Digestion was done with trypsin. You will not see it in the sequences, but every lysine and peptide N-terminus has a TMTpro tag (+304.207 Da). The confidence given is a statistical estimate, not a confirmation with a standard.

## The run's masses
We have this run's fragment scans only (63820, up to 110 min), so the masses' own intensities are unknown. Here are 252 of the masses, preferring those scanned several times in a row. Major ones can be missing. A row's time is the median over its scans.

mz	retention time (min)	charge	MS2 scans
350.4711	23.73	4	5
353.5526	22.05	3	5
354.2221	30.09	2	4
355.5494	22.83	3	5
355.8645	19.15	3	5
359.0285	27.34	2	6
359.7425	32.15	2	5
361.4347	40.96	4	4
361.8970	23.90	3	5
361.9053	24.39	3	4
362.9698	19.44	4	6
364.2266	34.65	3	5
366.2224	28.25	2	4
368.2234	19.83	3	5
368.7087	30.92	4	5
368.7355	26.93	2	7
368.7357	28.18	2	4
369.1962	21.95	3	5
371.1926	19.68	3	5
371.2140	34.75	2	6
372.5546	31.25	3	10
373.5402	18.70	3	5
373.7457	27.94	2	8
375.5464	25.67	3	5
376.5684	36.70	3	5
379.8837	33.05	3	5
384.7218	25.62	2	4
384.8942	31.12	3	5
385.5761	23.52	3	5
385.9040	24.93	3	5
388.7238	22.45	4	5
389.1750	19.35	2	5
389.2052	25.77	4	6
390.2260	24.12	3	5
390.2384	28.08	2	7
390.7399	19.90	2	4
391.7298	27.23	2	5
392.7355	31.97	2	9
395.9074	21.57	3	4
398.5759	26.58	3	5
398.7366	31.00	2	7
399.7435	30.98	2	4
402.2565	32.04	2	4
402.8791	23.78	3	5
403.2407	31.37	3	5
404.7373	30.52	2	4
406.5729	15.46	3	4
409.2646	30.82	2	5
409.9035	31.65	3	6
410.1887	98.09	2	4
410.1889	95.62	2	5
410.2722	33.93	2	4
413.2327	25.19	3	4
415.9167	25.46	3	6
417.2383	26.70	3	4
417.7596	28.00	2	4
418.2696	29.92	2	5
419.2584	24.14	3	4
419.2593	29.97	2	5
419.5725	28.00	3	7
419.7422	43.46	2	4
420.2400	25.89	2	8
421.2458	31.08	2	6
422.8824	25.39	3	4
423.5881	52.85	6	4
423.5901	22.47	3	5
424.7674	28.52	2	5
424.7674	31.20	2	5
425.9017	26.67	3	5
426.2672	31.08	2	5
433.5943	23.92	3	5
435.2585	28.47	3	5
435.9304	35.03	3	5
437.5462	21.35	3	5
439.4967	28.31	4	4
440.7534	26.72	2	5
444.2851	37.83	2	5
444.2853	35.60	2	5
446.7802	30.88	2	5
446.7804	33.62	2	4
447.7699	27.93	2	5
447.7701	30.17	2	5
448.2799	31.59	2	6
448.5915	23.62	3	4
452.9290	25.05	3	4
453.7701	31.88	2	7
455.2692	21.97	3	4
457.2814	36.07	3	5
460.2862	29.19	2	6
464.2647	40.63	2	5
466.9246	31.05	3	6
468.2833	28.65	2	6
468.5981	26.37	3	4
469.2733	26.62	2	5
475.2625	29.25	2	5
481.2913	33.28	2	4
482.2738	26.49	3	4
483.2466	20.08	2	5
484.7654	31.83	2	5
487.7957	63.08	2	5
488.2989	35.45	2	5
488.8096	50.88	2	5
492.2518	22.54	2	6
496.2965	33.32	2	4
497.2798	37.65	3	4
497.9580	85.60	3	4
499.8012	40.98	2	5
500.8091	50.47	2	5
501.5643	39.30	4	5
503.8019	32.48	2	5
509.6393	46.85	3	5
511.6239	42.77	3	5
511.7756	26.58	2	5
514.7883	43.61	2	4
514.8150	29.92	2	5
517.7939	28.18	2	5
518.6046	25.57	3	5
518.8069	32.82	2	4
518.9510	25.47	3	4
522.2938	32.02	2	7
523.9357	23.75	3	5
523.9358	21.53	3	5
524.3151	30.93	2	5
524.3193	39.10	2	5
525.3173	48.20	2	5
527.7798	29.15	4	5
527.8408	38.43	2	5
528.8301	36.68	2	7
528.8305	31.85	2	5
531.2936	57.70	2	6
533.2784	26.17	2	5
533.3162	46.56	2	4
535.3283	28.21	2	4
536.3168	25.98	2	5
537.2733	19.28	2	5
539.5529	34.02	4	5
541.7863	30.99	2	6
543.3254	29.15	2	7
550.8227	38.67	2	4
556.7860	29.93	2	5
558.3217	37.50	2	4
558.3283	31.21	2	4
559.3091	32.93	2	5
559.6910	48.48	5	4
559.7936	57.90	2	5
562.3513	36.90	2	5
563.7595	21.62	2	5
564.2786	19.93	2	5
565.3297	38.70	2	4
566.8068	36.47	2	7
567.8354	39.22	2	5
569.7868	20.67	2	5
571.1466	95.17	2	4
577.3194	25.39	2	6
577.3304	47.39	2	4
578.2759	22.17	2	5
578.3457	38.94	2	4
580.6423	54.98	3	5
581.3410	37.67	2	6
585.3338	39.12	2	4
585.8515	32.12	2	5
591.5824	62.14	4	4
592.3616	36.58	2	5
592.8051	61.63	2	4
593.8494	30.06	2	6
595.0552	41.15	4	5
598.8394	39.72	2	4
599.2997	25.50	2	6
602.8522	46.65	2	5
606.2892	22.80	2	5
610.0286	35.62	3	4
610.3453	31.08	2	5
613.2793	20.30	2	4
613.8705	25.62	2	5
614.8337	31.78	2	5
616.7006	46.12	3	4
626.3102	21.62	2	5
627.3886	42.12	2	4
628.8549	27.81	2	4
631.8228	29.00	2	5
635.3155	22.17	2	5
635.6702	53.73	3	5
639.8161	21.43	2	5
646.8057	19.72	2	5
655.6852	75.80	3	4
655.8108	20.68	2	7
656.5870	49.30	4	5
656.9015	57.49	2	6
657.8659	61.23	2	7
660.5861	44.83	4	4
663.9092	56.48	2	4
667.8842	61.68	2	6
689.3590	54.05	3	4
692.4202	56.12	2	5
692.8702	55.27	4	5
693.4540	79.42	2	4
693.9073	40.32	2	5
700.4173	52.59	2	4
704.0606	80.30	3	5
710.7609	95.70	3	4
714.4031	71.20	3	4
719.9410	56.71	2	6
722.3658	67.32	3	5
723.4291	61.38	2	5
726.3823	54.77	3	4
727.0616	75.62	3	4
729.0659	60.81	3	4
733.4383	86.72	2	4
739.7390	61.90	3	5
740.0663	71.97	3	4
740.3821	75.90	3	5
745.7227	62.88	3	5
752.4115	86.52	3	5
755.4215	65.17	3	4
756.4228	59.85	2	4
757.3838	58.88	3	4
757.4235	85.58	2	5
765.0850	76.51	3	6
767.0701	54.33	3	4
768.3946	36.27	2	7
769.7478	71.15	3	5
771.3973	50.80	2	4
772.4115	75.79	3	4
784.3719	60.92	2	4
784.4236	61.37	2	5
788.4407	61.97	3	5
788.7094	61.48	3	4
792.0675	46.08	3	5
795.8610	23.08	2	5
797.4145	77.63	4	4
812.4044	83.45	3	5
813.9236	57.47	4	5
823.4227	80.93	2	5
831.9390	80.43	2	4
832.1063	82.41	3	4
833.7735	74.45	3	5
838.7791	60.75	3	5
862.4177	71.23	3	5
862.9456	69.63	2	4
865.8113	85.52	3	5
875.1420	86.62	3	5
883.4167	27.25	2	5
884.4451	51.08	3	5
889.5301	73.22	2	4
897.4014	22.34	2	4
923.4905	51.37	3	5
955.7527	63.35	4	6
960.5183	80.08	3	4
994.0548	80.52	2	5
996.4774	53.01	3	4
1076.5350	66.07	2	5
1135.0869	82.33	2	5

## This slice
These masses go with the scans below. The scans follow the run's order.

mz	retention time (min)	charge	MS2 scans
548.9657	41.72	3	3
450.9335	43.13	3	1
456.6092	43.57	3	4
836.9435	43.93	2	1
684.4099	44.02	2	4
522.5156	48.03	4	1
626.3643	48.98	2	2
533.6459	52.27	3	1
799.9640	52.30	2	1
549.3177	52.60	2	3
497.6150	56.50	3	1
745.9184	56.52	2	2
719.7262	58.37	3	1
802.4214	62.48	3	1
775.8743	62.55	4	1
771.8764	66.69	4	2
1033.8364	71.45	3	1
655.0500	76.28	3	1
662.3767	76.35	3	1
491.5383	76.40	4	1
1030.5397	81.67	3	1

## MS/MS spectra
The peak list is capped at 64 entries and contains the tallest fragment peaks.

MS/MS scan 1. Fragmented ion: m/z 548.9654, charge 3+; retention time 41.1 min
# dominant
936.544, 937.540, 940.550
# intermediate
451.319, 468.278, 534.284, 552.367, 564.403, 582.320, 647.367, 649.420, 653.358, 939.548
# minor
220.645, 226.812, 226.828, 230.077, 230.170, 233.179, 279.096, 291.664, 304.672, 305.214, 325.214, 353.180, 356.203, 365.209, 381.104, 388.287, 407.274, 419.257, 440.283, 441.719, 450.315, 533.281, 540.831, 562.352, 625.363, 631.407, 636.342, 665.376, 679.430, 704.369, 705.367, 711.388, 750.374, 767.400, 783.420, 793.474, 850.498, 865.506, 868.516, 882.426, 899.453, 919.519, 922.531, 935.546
Best match: YNANDNPTK
Estimated probability: 0.99
Assigned peaks:
305.214 cleaved tag
325.214 y3 2+
440.283 a1
451.319 y1
468.278 b1
552.367 y2
582.320 b2
625.363 a3
631.407 y3-H2O
649.420 y3
653.358 b3
750.374 b4-NH3
767.400 b4
882.426 b5

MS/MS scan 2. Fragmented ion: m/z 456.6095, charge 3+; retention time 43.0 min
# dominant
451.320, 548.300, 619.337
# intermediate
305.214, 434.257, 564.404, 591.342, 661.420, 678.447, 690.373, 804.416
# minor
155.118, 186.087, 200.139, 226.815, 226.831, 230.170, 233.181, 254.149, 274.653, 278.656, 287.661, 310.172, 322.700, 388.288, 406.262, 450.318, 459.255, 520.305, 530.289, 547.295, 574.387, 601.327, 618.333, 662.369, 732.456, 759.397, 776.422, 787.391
Best match: ENAANIK
Estimated probability: 0.99
Assigned peaks:
186.087 internal NA
305.214 cleaved tag
406.262 a1
434.257 b1
451.320 y1
520.305 a2
530.289 b2-H2O
548.300 b2
564.404 y2
591.342 a3
601.327 b3-H2O
619.337 b3
661.420 y3-NH3
678.447 y3
690.373 b4
732.456 y4-NH3
776.422 a5
787.391 b5-NH3
804.416 b5

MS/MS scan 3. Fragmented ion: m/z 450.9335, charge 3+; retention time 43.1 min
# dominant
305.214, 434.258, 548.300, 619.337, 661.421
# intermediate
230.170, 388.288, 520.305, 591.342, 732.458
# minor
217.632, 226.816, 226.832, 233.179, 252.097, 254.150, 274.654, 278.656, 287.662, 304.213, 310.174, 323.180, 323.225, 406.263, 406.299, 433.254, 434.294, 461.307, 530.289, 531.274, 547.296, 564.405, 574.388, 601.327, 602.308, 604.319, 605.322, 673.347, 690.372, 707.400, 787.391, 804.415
Relative to scan 2, the neutral mass is about 17.03 Da lighter. Shared peaks include scan 2's b1, b2, b3, b4 and y2. Shifted by that mass: scan 2's b5 to 787.391, y3 to 661.421.
Best match: ENAAN(-17.03)IK
Estimated probability: 0.75
Assigned peaks:
305.214 cleaved tag
406.263 a1
434.258 b1
434.294 y1-NH3
520.305 a2
530.289 b2-H2O
531.274 b2-NH3
548.300 b2
564.405 y2
591.342 a3
601.327 b3-H2O
602.308 b3-NH3
619.337 b3
661.421 y3
673.347 b4-NH3
690.372 b4
732.458 y4
787.391 b5

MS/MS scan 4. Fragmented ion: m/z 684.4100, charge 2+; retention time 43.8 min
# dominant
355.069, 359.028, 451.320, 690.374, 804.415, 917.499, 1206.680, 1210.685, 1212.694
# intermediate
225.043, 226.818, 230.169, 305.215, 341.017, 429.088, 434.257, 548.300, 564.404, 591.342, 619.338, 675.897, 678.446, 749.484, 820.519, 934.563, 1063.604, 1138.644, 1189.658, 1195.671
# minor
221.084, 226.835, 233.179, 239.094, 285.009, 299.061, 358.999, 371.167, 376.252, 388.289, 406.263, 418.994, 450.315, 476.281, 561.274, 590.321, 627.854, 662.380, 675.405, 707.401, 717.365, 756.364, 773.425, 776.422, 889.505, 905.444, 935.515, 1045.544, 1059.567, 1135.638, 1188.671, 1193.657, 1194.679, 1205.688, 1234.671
Same neutral mass as scan 2, in a different charge state. Recurring here: that scan's b1, b2, b3, b4, b5, y1, y2 and y3.
Best match: ENAANIK
Estimated probability: 0.99
Assigned peaks:
305.215 cleaved tag
371.167 internal NAAN
406.263 a1
434.257 b1
451.320 y1
548.300 b2
564.404 y2
591.342 a3
619.338 b3
662.380 a4
675.405 p-H2O 2+
675.897 p-NH3 2+
678.446 y3
690.374 b4
749.484 y4
776.422 a5
804.415 b5
820.519 y5
889.505 a6
917.499 b6
934.563 y6

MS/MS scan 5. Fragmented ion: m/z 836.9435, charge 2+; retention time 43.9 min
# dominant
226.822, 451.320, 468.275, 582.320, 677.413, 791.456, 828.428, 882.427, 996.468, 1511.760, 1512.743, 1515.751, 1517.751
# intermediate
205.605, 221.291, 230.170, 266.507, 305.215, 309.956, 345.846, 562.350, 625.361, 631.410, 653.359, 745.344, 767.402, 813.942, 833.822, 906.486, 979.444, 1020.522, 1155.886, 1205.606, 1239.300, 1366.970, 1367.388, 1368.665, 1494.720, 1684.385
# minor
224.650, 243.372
Against scan 1, the neutral mass is about 28.00 Da heavier. The peaks in common include that scan's b1, b2, b3, b4, b5 and y1. Shifted by that mass: scan 1's y3 to 677.413.
Best match: YNANDNPT(+27.99)K
Estimated probability: 0.90
Assigned peaks:
305.215 cleaved tag
451.320 y1
468.275 b1
562.350 y2-H2O
582.320 b2
625.361 a3
653.359 b3
677.413 y3
767.402 b4
791.456 y4
828.428 p-NH3 2+
882.427 b5
906.486 y5
979.444 b6-NH3
996.468 b6
1020.522 y6
1205.606 y8

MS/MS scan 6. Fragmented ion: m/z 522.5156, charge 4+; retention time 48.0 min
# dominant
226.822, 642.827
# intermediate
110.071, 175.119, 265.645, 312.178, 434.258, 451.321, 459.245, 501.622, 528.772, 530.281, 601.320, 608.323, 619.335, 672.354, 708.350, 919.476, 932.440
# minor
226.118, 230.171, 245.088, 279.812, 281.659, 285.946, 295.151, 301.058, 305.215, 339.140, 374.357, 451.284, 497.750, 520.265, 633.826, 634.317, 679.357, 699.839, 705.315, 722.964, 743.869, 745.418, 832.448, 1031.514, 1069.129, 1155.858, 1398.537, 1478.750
Best match: EQGVNSHVEMAAAFHR
Estimated probability: 0.99
Assigned peaks:
110.071 imm(H)
175.119 y1
265.645 y4 2+
295.151 y2-NH3
305.215 cleaved tag
312.178 y2
339.140 internal NSH
434.258 b1
459.245 y3
520.265 b7-NH3 2+
528.772 b7 2+
530.281 y4
601.320 y5
619.335 b3
633.826 b9-H2O 2+
634.317 b9-NH3 2+
642.827 b9 2+
672.354 y6
699.839 b10-NH3 2+
708.350 b10 2+
743.869 b11 2+
832.448 b5
919.476 b6
932.440 y8
1031.514 y9

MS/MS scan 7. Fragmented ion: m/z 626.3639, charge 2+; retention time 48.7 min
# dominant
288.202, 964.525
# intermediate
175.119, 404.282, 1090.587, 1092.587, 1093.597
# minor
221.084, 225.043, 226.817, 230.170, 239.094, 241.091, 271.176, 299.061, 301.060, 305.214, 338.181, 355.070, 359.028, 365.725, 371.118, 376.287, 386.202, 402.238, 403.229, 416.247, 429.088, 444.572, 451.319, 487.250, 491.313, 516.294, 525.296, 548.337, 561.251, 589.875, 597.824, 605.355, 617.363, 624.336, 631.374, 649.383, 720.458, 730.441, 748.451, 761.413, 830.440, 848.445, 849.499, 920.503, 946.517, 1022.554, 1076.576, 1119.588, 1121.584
Best match: VSGTVTDIR
Estimated probability: 0.99
Assigned peaks:
175.119 y1
271.176 y2-NH3
288.202 y2
305.214 cleaved tag
376.287 a1
386.202 y3-NH3
403.229 y3
404.282 b1
487.250 y4-NH3
491.313 b2
548.337 b3
617.363 p-H2O 2+
631.374 b4-H2O
649.383 b4
720.458 a5
730.441 b5-H2O
748.451 b5
761.413 y7
830.440 y8-H2O
848.445 y8
849.499 b6
946.517 b7-H2O
964.525 b7

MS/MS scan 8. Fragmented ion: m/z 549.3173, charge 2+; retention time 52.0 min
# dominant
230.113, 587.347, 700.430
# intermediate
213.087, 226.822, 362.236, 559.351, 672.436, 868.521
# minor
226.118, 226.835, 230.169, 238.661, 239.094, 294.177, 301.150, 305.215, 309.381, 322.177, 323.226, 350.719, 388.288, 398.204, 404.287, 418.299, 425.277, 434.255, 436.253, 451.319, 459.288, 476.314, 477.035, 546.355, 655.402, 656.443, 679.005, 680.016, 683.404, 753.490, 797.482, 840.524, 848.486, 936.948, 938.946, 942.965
Best match: GPQLPAPN
Estimated probability: 0.99
Assigned peaks:
213.087 y2-NH3
226.118 internal PQ
230.113 y2
301.150 y3
305.215 cleaved tag
362.236 b1
398.204 y4
436.253 internal PQLP
459.288 b2
559.351 a3
587.347 b3
672.436 a4
683.404 b4-NH3
700.430 b4
797.482 b5
840.524 a6
868.521 b6

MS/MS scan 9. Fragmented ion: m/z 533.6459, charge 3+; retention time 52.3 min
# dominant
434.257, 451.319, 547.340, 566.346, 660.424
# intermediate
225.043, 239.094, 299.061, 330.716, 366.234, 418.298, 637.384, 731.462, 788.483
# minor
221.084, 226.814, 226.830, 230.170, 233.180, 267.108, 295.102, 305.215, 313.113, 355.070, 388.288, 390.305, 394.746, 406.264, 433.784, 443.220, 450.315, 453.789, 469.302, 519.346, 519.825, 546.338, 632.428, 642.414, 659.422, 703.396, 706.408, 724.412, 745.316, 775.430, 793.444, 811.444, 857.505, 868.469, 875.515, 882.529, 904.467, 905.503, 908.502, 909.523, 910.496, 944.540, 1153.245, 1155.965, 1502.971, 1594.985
Best match: EIIAGSSADK
Estimated probability: 0.99
Assigned peaks:
305.215 cleaved tag
406.264 a1
434.257 b1
451.319 y1
519.346 a2
547.340 b2
566.346 y2
632.428 a3
637.384 y3
642.414 b3-H2O
660.424 b3
706.408 y4-H2O
724.412 y4
731.462 b4
788.483 b5
793.444 y5-H2O
811.444 y5
857.505 b6-H2O
868.469 y6
875.515 b6
944.540 b7-H2O

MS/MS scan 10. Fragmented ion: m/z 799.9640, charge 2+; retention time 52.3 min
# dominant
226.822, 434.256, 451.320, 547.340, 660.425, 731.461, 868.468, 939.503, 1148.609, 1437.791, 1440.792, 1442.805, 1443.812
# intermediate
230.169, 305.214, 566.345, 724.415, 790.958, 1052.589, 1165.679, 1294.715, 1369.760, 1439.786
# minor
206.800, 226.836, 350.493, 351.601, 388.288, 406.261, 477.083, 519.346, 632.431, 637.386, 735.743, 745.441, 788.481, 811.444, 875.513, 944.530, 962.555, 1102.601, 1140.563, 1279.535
The same neutral mass as scan 9, at another charge and at about the same time. The peaks in common include that scan's b5, b6, y1, y2, y3, y4, y5 and y6.
Best match: EIIAGSSADK
Estimated probability: 0.99
Assigned peaks:
305.214 cleaved tag
406.261 a1
434.256 b1
451.320 y1
519.346 a2
547.340 b2
566.345 y2
632.431 a3
637.386 y3
660.425 b3
724.415 y4
731.461 b4
788.481 b5
790.958 p-H2O 2+
811.444 y5
868.468 y6
875.513 b6
939.503 y7
944.530 b7-H2O
962.555 b7
1052.589 y8
1148.609 b9
1165.679 y9

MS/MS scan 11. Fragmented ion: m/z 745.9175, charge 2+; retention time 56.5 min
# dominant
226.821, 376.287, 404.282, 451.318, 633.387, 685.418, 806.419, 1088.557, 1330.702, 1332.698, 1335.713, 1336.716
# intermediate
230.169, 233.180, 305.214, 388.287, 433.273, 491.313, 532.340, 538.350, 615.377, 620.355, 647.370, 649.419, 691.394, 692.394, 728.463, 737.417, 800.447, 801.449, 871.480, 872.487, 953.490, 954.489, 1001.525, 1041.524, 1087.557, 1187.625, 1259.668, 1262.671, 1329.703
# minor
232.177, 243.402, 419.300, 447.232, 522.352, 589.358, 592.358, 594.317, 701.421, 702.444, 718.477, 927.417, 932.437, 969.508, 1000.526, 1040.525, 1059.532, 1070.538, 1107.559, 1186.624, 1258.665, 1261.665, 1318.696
Best match: VSEADFSK
Estimated probability: 0.99
Assigned peaks:
305.214 cleaved tag
376.287 a1
404.282 b1
451.318 y1
491.313 b2
538.350 y2
592.358 a3
620.355 b3
685.418 y3
691.394 b4
800.447 y4
806.419 b5
871.480 y5
872.487 y5 M+1
953.490 b6
954.489 b6 M+1
1000.526 y6
1040.525 b7
1070.538 y7-NH3
1087.557 y7

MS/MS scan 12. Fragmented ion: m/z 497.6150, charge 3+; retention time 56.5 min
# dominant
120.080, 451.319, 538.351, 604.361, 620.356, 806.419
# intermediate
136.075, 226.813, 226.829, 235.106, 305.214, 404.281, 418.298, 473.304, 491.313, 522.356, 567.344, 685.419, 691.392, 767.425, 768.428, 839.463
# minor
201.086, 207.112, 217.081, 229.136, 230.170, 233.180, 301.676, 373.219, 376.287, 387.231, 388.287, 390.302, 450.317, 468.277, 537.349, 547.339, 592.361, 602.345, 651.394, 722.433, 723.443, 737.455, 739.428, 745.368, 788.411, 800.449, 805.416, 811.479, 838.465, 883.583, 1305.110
Same neutral mass as scan 11, at another charge and at about the same time. Recurring here: that scan's b2, b3, b4, b5, y1, y2, y3 and y4.
Best match: VSEADFSK
Estimated probability: 0.99
Assigned peaks:
120.080 imm(F)
201.086 internal EA
207.112 internal FS-CO
217.081 internal SE
235.106 internal FS
305.214 cleaved tag
376.287 a1
404.281 b1
451.319 y1
473.304 b2-H2O
491.313 b2
538.351 y2
592.361 a3
602.345 b3-H2O
620.356 b3
685.419 y3
691.392 b4
788.411 b5-H2O
800.449 y4
806.419 b5
Apparently also in the isolation window: LEGYAEAK/3 at m/z 496.96, with y2 522.356, b2 547.339, b3 604.361, y3 651.394, y4 722.433, b4 767.425, b5 838.465

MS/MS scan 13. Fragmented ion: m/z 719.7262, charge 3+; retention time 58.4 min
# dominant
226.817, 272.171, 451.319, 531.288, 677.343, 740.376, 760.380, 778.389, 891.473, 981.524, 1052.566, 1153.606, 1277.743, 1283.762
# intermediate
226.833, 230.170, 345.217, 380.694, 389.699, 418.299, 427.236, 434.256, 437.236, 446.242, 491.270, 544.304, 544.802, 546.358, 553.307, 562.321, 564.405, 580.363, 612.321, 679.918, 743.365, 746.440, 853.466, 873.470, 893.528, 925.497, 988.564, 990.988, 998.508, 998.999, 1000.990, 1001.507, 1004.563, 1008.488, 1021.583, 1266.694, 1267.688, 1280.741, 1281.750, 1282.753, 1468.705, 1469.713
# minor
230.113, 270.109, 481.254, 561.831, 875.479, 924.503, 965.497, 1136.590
Best match: EGADTLITAGAIQSNHVR
Estimated probability: 0.99
Assigned peaks:
230.113 internal TAG
427.236 y7 2+
434.256 b1
544.304 b3-H2O
562.321 b3
612.321 y5
677.343 b4
740.376 y6
760.380 b5-H2O
778.389 b5
853.466 y7
873.470 b6-H2O
891.473 b6
924.503 y8
981.524 y9
1004.563 b7
1052.566 y10
1136.590 y11-NH3
1153.606 y11
1266.694 y12
1267.688 y12 M+1

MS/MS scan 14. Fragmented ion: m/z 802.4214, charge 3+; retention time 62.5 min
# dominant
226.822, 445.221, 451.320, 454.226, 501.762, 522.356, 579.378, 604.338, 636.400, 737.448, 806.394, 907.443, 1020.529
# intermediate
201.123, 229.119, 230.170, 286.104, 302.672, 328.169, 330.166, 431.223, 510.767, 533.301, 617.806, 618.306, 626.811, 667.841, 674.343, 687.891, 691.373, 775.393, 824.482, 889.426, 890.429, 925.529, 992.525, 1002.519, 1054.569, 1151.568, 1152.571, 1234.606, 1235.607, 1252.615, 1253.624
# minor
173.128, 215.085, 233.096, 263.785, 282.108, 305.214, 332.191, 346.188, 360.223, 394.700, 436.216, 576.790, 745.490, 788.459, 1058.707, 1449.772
Best match: NNASDTLMTVETSTGGAK
Estimated probability: 0.99
Assigned peaks:
173.128 internal TV-CO
201.123 internal TV
215.085 internal MT-H2O
229.119 internal VE
233.096 internal MT
305.214 cleaved tag
330.166 internal DTL
360.223 y5-H2O 2+
451.320 y1
522.356 y2
533.301 b2
579.378 y3
604.338 b3
636.400 y4
674.343 b4-NH3
691.373 b4
737.448 y5
806.394 b5
824.482 y6
889.426 b6-H2O
890.429 b6-H2O M+1
907.443 b6
925.529 y7
1002.519 b7-H2O
1020.529 b7
1054.569 y8
1151.568 b8
1152.571 b8 M+1
1234.606 b9-H2O
1235.607 b9-H2O M+1
1252.615 b9
1253.624 b9 M+1

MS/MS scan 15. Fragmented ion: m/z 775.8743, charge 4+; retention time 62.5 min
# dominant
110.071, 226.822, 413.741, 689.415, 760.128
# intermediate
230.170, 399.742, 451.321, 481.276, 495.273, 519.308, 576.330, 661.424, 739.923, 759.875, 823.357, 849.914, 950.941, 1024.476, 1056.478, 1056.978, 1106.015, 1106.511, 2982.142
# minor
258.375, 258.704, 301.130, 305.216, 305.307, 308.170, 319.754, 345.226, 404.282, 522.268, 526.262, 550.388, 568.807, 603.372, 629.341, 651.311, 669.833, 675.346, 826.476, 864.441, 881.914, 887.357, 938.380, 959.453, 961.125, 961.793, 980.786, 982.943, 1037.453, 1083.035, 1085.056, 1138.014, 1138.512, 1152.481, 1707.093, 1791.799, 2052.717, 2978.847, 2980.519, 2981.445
Best match: VDGLHYFSDNKDVDGDQ(+0.98)TYM(+15.99)R
Estimated probability: 0.80
Assigned peaks:
110.071 imm(H)
301.130 internal HY
305.216 cleaved tag
308.170 internal GLH
404.282 b1
413.741 b5 2+
495.273 b6 2+
519.308 b2
522.268 y4-CH4SO
568.807 b7 2+
576.330 b3
651.311 y5-CH4SO
661.424 a4
669.833 b9 2+
689.415 b4
759.875 p-CH4SO 4+
760.128 p-CH4SO 4+ M+1
823.357 y7-CH4SO
826.476 b5
849.914 y12-CH4SO 2+
881.914 y12 2+
887.357 y7
938.380 y8-CH4SO
950.941 y14-CH4SO 2+
982.943 y14 2+
1024.476 y15-CH4SO 2+
1037.453 y9-CH4SO
1056.478 y15 2+
1056.978 y15 2+ M+1
1106.015 y16-CH4SO 2+
1106.511 y16-CH4SO 2+ M+1
1138.014 y16 2+
1138.512 y16 2+ M+1
1152.481 y10-CH4SO

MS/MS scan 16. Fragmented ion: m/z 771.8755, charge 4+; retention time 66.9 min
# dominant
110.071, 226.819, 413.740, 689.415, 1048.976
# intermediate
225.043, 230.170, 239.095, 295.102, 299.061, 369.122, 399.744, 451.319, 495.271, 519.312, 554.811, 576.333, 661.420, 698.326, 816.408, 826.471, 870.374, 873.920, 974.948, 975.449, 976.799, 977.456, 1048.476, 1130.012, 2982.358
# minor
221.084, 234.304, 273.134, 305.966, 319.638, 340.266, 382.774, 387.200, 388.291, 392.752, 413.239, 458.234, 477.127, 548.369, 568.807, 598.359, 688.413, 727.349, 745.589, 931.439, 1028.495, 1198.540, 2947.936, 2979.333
Best match: VDGLHYFSDN(+0.98)KDVDGDQTYMR
Estimated probability: 0.99
Assigned peaks:
110.071 imm(H)
413.740 b5 2+
495.271 b6 2+
519.312 b2
568.807 b7 2+
576.333 b3
661.420 a4
689.415 b4
698.326 y5
727.349 b10 2+
816.408 y11 2+
826.471 b5
870.374 y7
873.920 y12 2+
931.439 y13 2+
974.948 y14 2+
975.449 y14 2+ M+1
1048.476 y15 2+
1048.976 y15 2+ M+1
1130.012 y16 2+
1198.540 y17 2+

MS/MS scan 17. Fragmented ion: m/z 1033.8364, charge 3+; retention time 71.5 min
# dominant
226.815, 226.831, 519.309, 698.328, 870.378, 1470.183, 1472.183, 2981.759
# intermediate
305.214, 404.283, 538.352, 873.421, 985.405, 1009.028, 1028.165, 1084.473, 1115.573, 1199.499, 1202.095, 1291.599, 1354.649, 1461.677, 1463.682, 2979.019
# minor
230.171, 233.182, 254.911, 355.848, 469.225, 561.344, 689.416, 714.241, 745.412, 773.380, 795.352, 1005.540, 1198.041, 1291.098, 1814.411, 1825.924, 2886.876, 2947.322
Compared with scan 16, the neutral mass is about 15.01 Da heavier. The peaks in common include that scan's b2, b4, y5 and y7.
Best match: VDGLH(+15.99)YFSDNKDVDGDQTYMR
Estimated probability: 0.70
Assigned peaks:
305.214 cleaved tag
404.283 b1
469.225 y3
519.309 b2
689.416 b4
698.328 y5
795.352 y6-H2O
870.378 y7
873.421 y12 2+
985.405 y8
1005.540 b6
1028.165 p-NH3 3+
1084.473 y9
1115.573 b14 2+
1199.499 y10
1291.098 y19 2+
1291.599 y19 2+ M+1
1354.649 b9

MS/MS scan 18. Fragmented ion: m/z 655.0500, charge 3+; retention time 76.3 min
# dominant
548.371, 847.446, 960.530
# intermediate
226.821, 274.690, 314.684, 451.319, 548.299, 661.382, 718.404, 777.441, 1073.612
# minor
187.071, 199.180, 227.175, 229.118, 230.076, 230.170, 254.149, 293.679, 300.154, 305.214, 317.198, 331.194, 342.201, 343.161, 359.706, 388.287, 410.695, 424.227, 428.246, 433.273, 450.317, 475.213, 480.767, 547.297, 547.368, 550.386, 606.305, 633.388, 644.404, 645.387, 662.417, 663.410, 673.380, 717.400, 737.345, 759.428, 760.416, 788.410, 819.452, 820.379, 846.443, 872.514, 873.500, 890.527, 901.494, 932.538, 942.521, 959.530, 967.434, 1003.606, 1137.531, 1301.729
Best match: QDIGEILIDNPK
Estimated probability: 0.99
Assigned peaks:
187.071 internal GE
199.180 internal IL-CO
227.175 internal IL
229.118 internal DI
230.076 internal DN
274.690 y2 2+
300.154 internal IGE
305.214 cleaved tag
342.201 internal LID
343.161 internal IDN
433.273 b1
451.319 y1
548.299 b2
548.371 y2
633.388 a3
644.404 y3-H2O
645.387 y3-NH3
661.382 b3
662.417 y3
718.404 b4
759.428 y4-H2O
760.416 y4-NH3
777.441 y4
819.452 a5
847.446 b5
872.514 y5-H2O
873.500 y5-NH3
890.527 y5
932.538 a6
942.521 b6-H2O
960.530 b6
1003.606 y6
1073.612 b7
1301.729 b9

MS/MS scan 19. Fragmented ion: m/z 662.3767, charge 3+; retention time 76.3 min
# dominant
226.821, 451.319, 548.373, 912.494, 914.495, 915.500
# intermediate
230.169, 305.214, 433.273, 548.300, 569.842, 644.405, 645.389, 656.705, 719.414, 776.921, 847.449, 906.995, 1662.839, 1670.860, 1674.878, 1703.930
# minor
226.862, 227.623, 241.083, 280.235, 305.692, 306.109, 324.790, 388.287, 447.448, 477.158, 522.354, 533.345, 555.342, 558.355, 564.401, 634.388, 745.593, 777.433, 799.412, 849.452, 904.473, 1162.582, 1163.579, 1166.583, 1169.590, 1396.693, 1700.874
Compared with scan 18, the neutral mass is about 21.98 Da heavier. Recurring here: that scan's b1, b2, b5, y1 and y2.
Best match: QDIGEILIDNPK, carrying a sodium ion in place of a proton (+21.982 Da) at an undetermined site
Estimated probability: 0.90
Assigned peaks:
305.214 cleaved tag
433.273 b1
451.319 y1
548.300 b2
548.373 y2
569.842 y7 2+
644.405 y3-H2O
645.389 y3-NH3
656.705 p-NH3 3+
719.414 y10 2+
847.449 b5

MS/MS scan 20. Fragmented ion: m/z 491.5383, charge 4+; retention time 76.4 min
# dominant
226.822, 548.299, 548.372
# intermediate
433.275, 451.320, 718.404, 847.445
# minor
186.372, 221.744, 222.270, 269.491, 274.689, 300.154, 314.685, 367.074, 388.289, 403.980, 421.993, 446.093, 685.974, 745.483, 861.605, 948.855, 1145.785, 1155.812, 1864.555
Same neutral mass as scan 18, in a different charge state and at about the same time. The peaks in common include that scan's b1, b2, b4, b5, y1, y2 and y2 2+.
Best match: QDIGEILIDNPK
Estimated probability: 0.99
Assigned peaks:
274.689 y2 2+
300.154 internal IGE
433.275 b1
451.320 y1
548.299 b2
548.372 y2
718.404 b4
847.445 b5

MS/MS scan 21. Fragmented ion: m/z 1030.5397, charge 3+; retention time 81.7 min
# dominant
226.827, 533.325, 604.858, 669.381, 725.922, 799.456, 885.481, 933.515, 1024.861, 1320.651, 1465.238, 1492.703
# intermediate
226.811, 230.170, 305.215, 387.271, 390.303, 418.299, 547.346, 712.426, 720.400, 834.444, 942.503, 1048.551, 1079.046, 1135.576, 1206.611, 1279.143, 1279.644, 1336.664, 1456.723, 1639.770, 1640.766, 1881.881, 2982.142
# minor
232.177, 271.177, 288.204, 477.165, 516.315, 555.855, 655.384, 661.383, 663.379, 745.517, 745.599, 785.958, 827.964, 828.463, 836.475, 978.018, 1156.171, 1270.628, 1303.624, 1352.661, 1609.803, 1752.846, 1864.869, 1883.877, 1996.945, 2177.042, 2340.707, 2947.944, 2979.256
Best match: IDQKDELFGDNASDVNGFEVLR
Estimated probability: 0.99
Assigned peaks:
271.177 y2-NH3
288.204 y2
305.215 cleaved tag
387.271 y3
390.303 a1
418.299 b1
516.315 y4
533.325 b2
547.346 b4 2+
604.858 b5 2+
661.383 b3
663.379 y5
669.381 b6 2+
720.400 y6
725.922 b7 2+
799.456 b8 2+
827.964 b9 2+
828.463 b9 2+ M+1
834.444 y7
885.481 b10 2+
933.515 y8
942.503 b11 2+
978.018 b12 2+
1024.861 p-NH3 3+
1048.551 y9
1079.046 b14 2+
1135.576 y10
1206.611 y11
1270.628 y20-NH3 2+
1279.143 y20 2+
1279.644 y20 2+ M+1
1303.624 y12-NH3
1320.651 y12
1336.664 y21 2+
1492.703 y14
1639.770 y15
1640.766 y15 M+1
1752.846 y16
1864.869 y17-NH3
1881.881 y17
1996.945 y18

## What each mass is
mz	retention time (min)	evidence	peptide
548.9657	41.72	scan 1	YNANDNPTK
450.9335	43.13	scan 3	ENAAN(-17.03)IK (uncertain)
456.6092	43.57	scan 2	ENAANIK
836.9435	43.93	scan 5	YNANDNPT(+27.99)K
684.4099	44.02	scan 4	ENAANIK
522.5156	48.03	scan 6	EQGVNSHVEMAAAFHR
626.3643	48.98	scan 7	VSGTVTDIR
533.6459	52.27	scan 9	EIIAGSSADK
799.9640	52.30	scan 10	EIIAGSSADK
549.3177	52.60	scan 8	GPQLPAPN
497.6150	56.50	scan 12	VSEADFSK
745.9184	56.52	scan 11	VSEADFSK
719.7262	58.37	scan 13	EGADTLITAGAIQSNHVR
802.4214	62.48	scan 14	NNASDTLMTVETSTGGAK
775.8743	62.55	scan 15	VDGLHYFSDNKDVDGDQ(+0.98)TYM(+15.99)R (uncertain)
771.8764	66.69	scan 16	VDGLHYFSDN(+0.98)KDVDGDQTYMR
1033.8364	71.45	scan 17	VDGLH(+15.99)YFSDNKDVDGDQTYMR (uncertain)
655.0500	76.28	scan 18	QDIGEILIDNPK
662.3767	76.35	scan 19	QDIGEILIDNPK plus a sodium ion in place of a proton (+21.982 Da), site not determined
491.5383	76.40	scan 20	QDIGEILIDNPK
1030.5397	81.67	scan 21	IDQKDELFGDNASDVNGFEVLR